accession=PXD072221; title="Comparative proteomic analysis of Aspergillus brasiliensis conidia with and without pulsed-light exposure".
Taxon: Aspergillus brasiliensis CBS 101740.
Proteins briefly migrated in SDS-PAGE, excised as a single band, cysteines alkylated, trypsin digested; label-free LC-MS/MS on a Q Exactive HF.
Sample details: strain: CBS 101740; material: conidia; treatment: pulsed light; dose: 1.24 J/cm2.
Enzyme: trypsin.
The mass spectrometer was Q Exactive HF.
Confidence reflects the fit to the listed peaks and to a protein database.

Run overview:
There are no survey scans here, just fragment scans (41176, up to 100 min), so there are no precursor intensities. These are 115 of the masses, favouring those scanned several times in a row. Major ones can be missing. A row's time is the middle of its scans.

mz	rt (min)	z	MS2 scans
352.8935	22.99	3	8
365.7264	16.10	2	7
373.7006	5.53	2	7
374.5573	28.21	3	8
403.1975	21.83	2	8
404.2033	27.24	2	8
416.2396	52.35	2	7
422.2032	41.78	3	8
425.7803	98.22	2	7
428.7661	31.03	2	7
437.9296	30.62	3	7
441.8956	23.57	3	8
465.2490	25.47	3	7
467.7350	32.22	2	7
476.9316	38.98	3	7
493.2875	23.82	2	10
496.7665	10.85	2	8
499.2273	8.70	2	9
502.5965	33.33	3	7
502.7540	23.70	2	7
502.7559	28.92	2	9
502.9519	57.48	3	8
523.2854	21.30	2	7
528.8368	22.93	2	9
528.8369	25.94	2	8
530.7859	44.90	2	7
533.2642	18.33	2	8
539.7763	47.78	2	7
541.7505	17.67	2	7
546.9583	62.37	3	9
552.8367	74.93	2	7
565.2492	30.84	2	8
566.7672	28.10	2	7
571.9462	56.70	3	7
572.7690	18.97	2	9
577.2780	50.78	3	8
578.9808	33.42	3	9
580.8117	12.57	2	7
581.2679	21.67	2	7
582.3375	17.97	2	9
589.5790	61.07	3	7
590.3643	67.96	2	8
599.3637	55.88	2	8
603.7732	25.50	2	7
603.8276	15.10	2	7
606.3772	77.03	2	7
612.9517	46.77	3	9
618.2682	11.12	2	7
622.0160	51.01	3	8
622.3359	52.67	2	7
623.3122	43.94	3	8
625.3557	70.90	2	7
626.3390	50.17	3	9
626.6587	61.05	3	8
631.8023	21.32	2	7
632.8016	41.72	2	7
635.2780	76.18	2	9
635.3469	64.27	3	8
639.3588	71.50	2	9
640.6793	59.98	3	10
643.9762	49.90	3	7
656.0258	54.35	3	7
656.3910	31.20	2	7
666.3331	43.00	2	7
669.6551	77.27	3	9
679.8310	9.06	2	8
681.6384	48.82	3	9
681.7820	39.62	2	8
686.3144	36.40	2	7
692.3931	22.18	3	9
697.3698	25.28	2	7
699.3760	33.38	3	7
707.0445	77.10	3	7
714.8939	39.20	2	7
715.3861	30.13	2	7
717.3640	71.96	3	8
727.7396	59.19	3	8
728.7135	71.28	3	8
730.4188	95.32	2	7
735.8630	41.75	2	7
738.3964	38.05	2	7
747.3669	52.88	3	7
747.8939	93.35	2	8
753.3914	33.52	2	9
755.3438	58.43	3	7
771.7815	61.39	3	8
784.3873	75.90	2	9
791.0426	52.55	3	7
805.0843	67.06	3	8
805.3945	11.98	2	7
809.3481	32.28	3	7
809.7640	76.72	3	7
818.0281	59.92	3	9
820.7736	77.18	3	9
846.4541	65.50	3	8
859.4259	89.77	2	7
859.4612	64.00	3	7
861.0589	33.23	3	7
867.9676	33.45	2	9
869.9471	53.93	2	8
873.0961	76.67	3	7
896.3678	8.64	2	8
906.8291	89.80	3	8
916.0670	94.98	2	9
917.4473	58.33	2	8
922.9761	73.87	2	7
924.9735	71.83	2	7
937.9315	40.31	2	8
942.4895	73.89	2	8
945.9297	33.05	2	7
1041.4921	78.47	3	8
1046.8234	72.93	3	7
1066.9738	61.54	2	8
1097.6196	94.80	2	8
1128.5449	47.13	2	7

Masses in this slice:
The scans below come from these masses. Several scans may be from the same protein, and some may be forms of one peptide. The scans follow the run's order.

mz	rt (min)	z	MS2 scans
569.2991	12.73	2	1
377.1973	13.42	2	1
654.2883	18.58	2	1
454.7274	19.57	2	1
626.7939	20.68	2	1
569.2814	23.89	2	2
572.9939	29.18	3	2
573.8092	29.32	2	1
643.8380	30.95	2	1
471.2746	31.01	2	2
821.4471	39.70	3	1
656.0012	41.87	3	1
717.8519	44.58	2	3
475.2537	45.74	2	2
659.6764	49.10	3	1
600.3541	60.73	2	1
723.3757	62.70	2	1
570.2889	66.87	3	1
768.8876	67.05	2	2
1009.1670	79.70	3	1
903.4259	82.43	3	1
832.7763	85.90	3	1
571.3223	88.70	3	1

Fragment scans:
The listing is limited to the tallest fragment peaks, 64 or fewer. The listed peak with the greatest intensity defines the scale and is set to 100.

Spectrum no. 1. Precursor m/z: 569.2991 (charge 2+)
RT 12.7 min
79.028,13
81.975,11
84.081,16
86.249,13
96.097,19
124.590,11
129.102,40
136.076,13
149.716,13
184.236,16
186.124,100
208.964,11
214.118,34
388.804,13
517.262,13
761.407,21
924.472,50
Sequence: NVYTEEVKR
Conf.: high
Could also be: n/a
Marked peaks: 84.08 Imm-K-17, 136.08 Imm-Y, 186.12 a2, 214.12 b2, 761.41 y6, 924.47 y7

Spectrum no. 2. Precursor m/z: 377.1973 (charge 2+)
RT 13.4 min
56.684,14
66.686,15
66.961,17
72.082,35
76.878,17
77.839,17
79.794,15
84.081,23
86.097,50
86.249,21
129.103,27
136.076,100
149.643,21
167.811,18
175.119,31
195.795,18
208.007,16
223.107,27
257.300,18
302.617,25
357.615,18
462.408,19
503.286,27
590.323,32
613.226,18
Sequence: no peptide assigned

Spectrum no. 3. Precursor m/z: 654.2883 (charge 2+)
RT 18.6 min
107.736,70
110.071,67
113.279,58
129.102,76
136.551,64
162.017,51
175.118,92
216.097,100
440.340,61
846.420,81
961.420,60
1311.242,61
Sequence: TNMDHEEYLR
Conf.: high
Could also be: n/a
Marked peaks: 110.07 Imm-H, 175.12 y1, 216.10 b2, 846.42 y6, 961.42 y7

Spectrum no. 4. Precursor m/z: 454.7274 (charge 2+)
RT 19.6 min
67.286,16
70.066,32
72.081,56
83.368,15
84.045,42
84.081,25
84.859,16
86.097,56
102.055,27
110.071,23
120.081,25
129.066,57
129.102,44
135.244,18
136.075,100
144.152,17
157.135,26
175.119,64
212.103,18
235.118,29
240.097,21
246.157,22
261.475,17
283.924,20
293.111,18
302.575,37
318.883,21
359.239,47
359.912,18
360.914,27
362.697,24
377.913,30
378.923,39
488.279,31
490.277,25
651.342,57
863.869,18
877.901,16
Sequence: EQYELAR
Conf.: high
Could also be: n/a
Marked peaks: 84.05 Imm-E-18, 86.10 Imm-L/I, 102.06 a1, 136.08 Imm-Y, 175.12 y1, 240.10 b2-18, 246.16 y2, 359.24 y3, 488.28 y4, 651.34 y5

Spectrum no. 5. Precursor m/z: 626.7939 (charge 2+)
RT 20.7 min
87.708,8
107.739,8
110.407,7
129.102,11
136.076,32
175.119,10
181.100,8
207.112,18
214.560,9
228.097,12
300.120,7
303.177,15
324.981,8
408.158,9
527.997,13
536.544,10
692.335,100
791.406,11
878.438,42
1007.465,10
Sequence: GSTESVPYEGAR
Conf.: very high
Could also be: n/a
Marked peaks: 136.08 Imm-Y, 175.12 y1, 228.10 b3-18, 303.18 y3, 692.34 y6, 791.41 y7, 878.44 y8

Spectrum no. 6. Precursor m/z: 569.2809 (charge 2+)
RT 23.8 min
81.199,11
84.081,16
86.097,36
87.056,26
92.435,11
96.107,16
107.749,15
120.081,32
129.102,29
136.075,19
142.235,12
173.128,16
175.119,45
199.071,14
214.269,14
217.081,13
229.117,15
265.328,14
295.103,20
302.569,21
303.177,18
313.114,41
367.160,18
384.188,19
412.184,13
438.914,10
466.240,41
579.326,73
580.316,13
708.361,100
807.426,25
Sequence: ESNVELYQR
Conf.: very high
Could also be: n/a
Marked peaks: 86.10 Imm-L/I, 87.06 Imm-N, 136.08 Imm-Y, 175.12 y1, 199.07 b2-18, 217.08 b2, 229.12 internal-VE, 303.18 y2, 313.11 b3-18, 412.18 b4-18, 466.24 y3, 579.33 y4, 708.36 y5, 807.43 y6

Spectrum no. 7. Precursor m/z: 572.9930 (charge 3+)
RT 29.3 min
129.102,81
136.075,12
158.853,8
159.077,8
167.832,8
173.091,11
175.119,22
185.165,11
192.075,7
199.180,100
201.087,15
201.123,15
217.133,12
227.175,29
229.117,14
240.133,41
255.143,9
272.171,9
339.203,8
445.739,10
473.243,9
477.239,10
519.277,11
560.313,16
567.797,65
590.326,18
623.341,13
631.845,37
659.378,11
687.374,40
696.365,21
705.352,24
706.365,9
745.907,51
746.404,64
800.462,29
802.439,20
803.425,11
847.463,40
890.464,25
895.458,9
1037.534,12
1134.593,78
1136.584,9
Sequence: IIVEKPFGKDLQSSR
Conf.: very high
Could also be: n/a
Marked peaks: 175.12 y1, 199.18 a2, 201.12 internal-VE-28, 227.18 b2, 229.12 internal-VE, 445.74 y8^2, 477.24 y4, 519.28 y9^2, 567.80 y10^2, 590.33 y5, 623.34 y11-17^2, 631.85 y11^2, 696.37 y12^2, 705.35 y6, 745.91 y13^2, 746.40 y13^2 13C, 802.44 y14^2, 890.46 y8, 1037.53 y9, 1134.59 y10

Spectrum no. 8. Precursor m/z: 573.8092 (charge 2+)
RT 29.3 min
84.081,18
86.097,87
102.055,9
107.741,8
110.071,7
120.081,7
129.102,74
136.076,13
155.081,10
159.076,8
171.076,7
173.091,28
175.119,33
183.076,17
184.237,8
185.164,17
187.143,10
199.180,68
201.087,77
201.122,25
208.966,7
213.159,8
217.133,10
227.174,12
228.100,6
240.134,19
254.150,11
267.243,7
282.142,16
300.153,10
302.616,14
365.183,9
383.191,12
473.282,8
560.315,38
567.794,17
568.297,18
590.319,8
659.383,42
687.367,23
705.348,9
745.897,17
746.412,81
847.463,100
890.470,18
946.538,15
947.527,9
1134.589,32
Sequence: EAVTSVSNAIR
Conf.: very high
Could also be: n/a
Marked peaks: 86.10 Imm-L/I, 102.06 a1, 173.09 a2, 175.12 y1, 183.08 b2-18, 201.09 b2, 201.12 internal-VT, 282.14 b3-18, 300.15 b3, 383.19 b4-18, 473.28 y4, 560.32 y5, 659.38 y6, 746.41 y7, 847.46 y8, 946.54 y9

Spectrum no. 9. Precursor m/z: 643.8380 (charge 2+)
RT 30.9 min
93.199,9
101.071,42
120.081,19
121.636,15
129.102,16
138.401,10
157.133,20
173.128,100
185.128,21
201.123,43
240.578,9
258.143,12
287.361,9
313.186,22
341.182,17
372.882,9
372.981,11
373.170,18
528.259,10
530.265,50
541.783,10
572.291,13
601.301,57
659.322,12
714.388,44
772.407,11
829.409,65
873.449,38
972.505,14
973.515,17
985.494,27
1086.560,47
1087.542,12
Sequence: TVTGVDIAPNSGR
Conf.: very high
Could also be: n/a
Marked peaks: 157.13 internal-IA-28, 173.13 a2, 185.13 internal-IA, 201.12 b2, 258.14 internal-VTG, 341.18 b4-18, 373.17 internal-TGVD, 530.27 y5, 601.30 y6, 714.39 y7, 829.41 y8, 985.49 y10, 1086.56 y11

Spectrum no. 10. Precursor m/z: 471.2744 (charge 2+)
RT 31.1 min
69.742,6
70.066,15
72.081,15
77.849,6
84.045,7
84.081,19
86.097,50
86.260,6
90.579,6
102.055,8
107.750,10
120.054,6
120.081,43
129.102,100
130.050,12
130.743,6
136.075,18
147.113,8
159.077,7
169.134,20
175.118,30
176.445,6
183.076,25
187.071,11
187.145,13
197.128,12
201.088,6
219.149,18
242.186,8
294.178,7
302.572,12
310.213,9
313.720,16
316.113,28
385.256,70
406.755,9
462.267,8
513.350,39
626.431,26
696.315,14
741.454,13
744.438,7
Sequence: [Acetyl]-SADLKPLR
Conf.: very high
Could also be: n/a
Marked peaks: 70.07 Imm-P, 84.08 Imm-K-17, 86.10 Imm-L/I, 102.06 a1, 130.05 b1, 159.08 internal-AD-28, 175.12 y1, 183.08 b2-18, 187.07 internal-AD, 201.09 b2, 242.19 internal-LK, 313.72 y5^2, 316.11 b3, 385.26 y3, 406.76 y7^2, 462.27 p-18^2, 513.35 y4, 626.43 y5, 741.45 y6

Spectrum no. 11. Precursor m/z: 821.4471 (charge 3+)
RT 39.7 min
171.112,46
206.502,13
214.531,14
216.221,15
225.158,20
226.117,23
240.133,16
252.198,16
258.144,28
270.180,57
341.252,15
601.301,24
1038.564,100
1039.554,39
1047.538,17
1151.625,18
Sequence: VAVVKENGQEKEIPQIVYYQK
Conf.: high
Could also be: n/a
Marked peaks: 171.11 b2, 226.12 internal-PQ, 258.14 y2-17, 270.18 b3, 601.30 y4, 1038.56 y8, 1047.54 y17^2, 1151.63 y9

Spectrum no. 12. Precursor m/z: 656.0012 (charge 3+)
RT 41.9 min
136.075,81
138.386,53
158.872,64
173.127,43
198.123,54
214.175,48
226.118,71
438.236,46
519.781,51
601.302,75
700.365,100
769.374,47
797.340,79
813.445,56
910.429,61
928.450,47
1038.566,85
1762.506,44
Sequence: ENGQEKEIPQIVYYQK
Conf.: high
Could also be: n/a
Marked peaks: 136.08 Imm-Y, 198.12 internal-PQ-28, 226.12 internal-PQ, 438.24 y3, 519.78 y8^2, 601.30 y4, 700.37 y5, 797.34 b7-18, 813.45 y6, 910.43 b15^2, 928.45 b8, 1038.57 y8

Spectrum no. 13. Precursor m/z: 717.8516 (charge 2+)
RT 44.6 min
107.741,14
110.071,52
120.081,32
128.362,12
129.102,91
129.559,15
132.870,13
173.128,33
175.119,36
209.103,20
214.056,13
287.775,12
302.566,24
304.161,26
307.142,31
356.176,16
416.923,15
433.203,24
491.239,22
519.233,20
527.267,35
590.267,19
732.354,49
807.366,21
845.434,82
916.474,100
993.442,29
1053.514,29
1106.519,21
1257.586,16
Sequence: YAFHALALDEER
Conf.: very high
Could also be: n/a
Marked peaks: 110.07 Imm-H, 120.08 Imm-F, 175.12 y1, 209.10 internal-HA, 304.16 y2, 433.20 y3, 491.24 a4, 519.23 b4, 527.27 y9^2, 590.27 b5, 732.35 y6, 845.43 y7, 916.47 y8, 1053.51 y9

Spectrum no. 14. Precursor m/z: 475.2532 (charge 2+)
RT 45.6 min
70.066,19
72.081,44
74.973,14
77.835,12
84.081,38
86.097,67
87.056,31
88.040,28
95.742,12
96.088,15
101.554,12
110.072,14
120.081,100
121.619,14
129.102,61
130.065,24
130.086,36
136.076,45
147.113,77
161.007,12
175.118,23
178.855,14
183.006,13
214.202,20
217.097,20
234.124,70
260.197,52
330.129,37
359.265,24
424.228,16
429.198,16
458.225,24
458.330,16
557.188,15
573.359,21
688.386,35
Sequence: NFDDVVLK
Conf.: very high
Could also be: n/a
Marked peaks: 72.08 Imm-V, 84.08 Imm-K-17, 86.10 Imm-L/I, 87.06 a1, 88.04 Imm-D, 120.08 Imm-F, 129.10 y1-18, 130.09 y1-17, 147.11 y1, 234.12 a2, 260.20 y2, 330.13 internal-DDV, 359.27 y3, 429.20 internal-DDVV, 458.33 y4, 573.36 y5, 688.39 y6

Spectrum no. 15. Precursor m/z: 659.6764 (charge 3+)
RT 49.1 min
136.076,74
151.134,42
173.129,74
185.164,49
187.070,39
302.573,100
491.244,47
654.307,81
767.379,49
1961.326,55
Sequence: SDSITEKPAPAILYVGC[Carbamidomethyl]R
Conf.: low
Could also be: n/a
Marked peaks: 136.08 Imm-Y, 491.24 y4, 654.31 y5, 767.38 y6

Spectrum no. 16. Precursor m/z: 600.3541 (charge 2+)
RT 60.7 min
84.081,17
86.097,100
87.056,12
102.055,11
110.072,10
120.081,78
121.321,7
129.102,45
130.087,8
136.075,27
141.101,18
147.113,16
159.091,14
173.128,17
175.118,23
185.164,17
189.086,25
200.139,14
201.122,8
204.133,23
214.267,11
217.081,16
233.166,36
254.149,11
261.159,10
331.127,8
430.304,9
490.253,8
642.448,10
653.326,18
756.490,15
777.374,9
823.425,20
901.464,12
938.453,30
Sequence: SENINLVLLGK
Conf.: very high
Could also be: n/a
Marked peaks: 84.08 Imm-K-17, 86.10 Imm-L/I, 87.06 Imm-N, 102.06 Imm-E, 129.10 y1-18, 130.09 y1-17, 147.11 y1, 189.09 a2, 204.13 y2, 217.08 b2, 331.13 b3, 430.30 y4, 642.45 y6, 653.33 b6-18, 756.49 y7

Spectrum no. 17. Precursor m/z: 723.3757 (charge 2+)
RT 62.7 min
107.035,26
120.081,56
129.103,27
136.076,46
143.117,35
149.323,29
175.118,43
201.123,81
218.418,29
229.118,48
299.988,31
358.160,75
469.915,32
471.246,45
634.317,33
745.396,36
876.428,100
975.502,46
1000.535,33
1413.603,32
Sequence: DIELVMAQANVSR
Conf.: very high
Could also be: n/a
Marked peaks: 175.12 y1, 201.12 a2, 229.12 b2, 358.16 b3, 471.25 b4, 745.40 y7, 876.43 y8, 975.50 y9

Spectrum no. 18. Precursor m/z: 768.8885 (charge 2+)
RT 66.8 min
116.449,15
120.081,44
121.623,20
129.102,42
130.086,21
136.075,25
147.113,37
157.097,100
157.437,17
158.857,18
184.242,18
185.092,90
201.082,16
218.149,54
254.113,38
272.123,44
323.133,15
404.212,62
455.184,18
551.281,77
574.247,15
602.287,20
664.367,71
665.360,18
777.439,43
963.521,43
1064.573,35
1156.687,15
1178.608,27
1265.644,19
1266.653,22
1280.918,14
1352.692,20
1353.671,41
Sequence: SPSSNTWIIFGEAK
Conf.: very high
Could also be: n/a
Marked peaks: 120.08 Imm-F, 129.10 y1-18, 130.09 y1-17, 147.11 y1, 157.10 a2, 185.09 b2, 218.15 y2, 254.11 b3-18, 272.12 b3, 404.21 y4, 455.18 b5-18, 551.28 y5, 574.25 b6, 664.37 y6, 777.44 y7, 963.52 y8, 1064.57 y9, 1178.61 y10, 1265.64 y11, 1266.65 y11 13C, 1352.69 y12

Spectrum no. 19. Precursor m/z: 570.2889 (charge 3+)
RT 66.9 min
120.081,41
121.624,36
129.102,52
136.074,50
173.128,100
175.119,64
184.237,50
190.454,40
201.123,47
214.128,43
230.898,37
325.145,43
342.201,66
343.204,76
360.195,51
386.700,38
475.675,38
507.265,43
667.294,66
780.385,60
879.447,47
Sequence: SILSNDAQVLC[Carbamidomethyl]FGQR with an M+1 precursor
Conf.: very high
Could also be: n/a
Marked peaks: 120.08 Imm-F, 173.13 a2, 175.12 y1, 201.12 b2, 360.20 y3, 507.27 y4, 667.29 y5, 780.39 y6, 879.45 y7

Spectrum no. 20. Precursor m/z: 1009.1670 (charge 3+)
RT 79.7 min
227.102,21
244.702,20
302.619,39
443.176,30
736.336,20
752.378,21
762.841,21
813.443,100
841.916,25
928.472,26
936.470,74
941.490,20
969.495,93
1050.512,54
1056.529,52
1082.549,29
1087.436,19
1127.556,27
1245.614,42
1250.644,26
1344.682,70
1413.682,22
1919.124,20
Sequence: DLLDREVQPSEESLYSLNPSETSFIR with an M+1 precursor
Conf.: low
Could also be: n/a
Marked peaks: 443.18 internal-PSEE, 752.38 y6, 936.47 y8, 941.49 a8, 969.50 b8, 1050.51 y9, 1250.64 y11, 1413.68 y12

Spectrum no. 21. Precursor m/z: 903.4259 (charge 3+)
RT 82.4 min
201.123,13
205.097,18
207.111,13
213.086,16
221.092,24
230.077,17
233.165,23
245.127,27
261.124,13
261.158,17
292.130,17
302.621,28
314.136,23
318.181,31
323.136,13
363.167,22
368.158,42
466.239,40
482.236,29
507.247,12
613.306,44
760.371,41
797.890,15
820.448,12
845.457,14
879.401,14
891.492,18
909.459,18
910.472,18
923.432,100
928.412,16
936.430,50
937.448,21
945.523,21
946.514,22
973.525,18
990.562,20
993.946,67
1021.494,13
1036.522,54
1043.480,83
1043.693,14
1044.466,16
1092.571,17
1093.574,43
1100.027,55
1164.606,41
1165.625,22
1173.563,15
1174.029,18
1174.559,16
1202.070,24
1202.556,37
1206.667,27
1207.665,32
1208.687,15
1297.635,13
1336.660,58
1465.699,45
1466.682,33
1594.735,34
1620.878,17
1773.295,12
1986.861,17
Sequence: AAYGFLVDNYEEGDKIYFFGFSR
Conf.: very high
Could also be: n/a
Marked peaks: 205.10 internal-GF, 221.09 internal-YG, 230.08 internal-DN, 233.17 internal-FL-28, 245.13 y2-17, 261.16 internal-FL, 292.13 internal-AYG, 318.18 internal-GFL, 363.17 b4, 368.16 internal-YGF, 466.24 y4, 613.31 y5, 760.37 y6, 797.89 y13^2, 879.40 y14^2, 923.43 y7, 936.43 y15^2, 993.95 y16^2, 1036.52 y8, 1043.48 y17^2, 1100.03 y18^2, 1164.61 y9, 1173.56 y19^2, 1202.07 y20^2, 1336.66 y11, 1465.70 y12, 1594.74 y13, 1986.86 y16

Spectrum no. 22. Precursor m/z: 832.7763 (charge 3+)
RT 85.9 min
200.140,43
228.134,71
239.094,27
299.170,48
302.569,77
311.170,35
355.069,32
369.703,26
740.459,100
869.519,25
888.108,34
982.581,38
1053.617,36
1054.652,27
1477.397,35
Sequence: NLAPTWEALANDFALEPNVVIAK
Conf.: high
Could also be: n/a
Marked peaks: 200.14 a2, 228.13 b2, 299.17 b3, 311.17 internal-PNV, 740.46 y7, 869.52 y8, 982.58 y9, 1053.62 y10

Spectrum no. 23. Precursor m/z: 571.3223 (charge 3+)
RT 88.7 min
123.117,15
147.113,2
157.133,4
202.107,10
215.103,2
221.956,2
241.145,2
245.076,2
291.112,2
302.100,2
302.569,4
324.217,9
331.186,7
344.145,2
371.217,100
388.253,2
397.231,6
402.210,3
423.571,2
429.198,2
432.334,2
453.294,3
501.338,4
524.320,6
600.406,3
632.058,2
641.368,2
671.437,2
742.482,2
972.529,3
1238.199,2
Sequence: AIVDELVDDAAVLLQK
Conf.: high
Could also be: n/a
Marked peaks: 147.11 y1, 157.13 a2, 388.25 y3, 501.34 y4, 600.41 y5, 671.44 y6, 742.48 y7, 972.53 y9

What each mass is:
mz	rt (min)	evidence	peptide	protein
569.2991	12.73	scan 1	NVYTEEVKR	J domain-containing protein (A0A1L9UZ19)
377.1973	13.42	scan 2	not assigned	-
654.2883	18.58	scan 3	TNMDHEEYLR	Glucose-6-phosphate 1-dehydrogenase (A0A1L9UVB2)
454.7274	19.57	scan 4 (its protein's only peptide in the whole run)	EQYELAR	NADH dehydrogenase [ubiquinone] 1 alpha subcomplex subunit 13 (A0A1L9UKN1) (rests on one peptide)
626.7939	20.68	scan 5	GSTESVPYEGAR	protein disulfide-isomerase (A0A1L9U943)
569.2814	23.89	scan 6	ESNVELYQR	Actin-related protein 2/3 complex subunit (A0A1L9UGM6)
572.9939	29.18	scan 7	IIVEKPFGKDLQSSR	Glucose-6-phosphate 1-dehydrogenase (A0A1L9UVB2)
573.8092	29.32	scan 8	EAVTSVSNAIR	Clp R domain-containing protein (A0A1L9URA5)
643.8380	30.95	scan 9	TVTGVDIAPNSGR	Actin-related protein 2/3 complex subunit (A0A1L9UGM6)
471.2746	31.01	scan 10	[Acetyl]-SADLKPLR	Ribose 5-phosphate isomerase (A0A1L9UXU9)
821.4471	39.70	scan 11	VAVVKENGQEKEIPQIVYYQK	T6SS Phospholipase effector Tle1-like catalytic domain-containing protein (A0A1L9V2E8)
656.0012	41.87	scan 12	ENGQEKEIPQIVYYQK	T6SS Phospholipase effector Tle1-like catalytic domain-containing protein (A0A1L9V2E8)
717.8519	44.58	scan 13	YAFHALALDEER	T6SS Phospholipase effector Tle1-like catalytic domain-containing protein (A0A1L9V2E8)
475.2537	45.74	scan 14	NFDDVVLK	protein disulfide-isomerase (A0A1L9U943)
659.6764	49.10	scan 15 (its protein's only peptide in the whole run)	SDSITEKPAPAILYVGC[Carbamidomethyl]R (uncertain)	Bifunctional cytochrome P450/NADPH--P450 reductase (A0A1L9UK10), if the peptide is right (rests on one peptide)
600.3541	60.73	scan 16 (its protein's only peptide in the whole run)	SENINLVLLGK	TAH18 (rests on one peptide)
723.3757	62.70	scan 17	DIELVMAQANVSR	Nascent polypeptide-associated complex subunit alpha (A0A1L9UBL5)
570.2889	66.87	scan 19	SILSNDAQVLC[Carbamidomethyl]FGQR with an M+1 precursor	Ribose 5-phosphate isomerase (A0A1L9UXU9)
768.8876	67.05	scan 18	SPSSNTWIIFGEAK	Nascent polypeptide-associated complex subunit alpha (A0A1L9UBL5)
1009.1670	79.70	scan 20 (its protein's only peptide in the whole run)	DLLDREVQPSEESLYSLNPSETSFIR with an M+1 precursor (uncertain)	Nucleoporin Nup120/160-domain-containing protein (A0A1L9UQN2), if the peptide is right (rests on one peptide)
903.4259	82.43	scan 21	AAYGFLVDNYEEGDKIYFFGFSR	T6SS Phospholipase effector Tle1-like catalytic domain-containing protein (A0A1L9V2E8)
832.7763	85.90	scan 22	NLAPTWEALANDFALEPNVVIAK	protein disulfide-isomerase (A0A1L9U943)
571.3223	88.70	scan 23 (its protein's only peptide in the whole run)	AIVDELVDDAAVLLQK	Uncharacterized protein (A0A1L9UJI3) (rests on one peptide)

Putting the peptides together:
- Scans 3 and 7: 2 peptides of Glucose-6-phosphate 1-dehydrogenase (ASPBRDRAFT_37954, A0A1L9UVB2). These scans cover residues 48-57 and 144-158 of its 494 residues.
- Scans 5, 14 and 22: 3 peptides of protein disulfide-isomerase (ASPBRDRAFT_58245, A0A1L9U943). These scans cover residues 28-35, 174-196 and 225-236 of its 360 residues.
- Scans 6 and 9: 2 peptides of Actin-related protein 2/3 complex subunit (ASPBRDRAFT_128245, A0A1L9UGM6). These scans cover residues 31-39 and 56-68 of its 363 residues.
- Scans 10 and 19: 2 peptides of Ribose 5-phosphate isomerase (ASPBRDRAFT_38925, A0A1L9UXU9). These scans cover residues 2-9 and 105-119 of its 162 residues.
- Scans 11, 12, 13 and 21: 4 peptides of T6SS Phospholipase effector Tle1-like catalytic domain-containing protein (ASPBRDRAFT_167625, A0A1L9V2E8). These scans cover residues 38-58, 83-105 and 206-217 of its 412 residues.
- Scans 17 and 18: 2 peptides of Nascent polypeptide-associated complex subunit alpha (ASPBRDRAFT_46374, A0A1L9UBL5). These scans cover residues 90-103 and 167-179 of its 202 residues.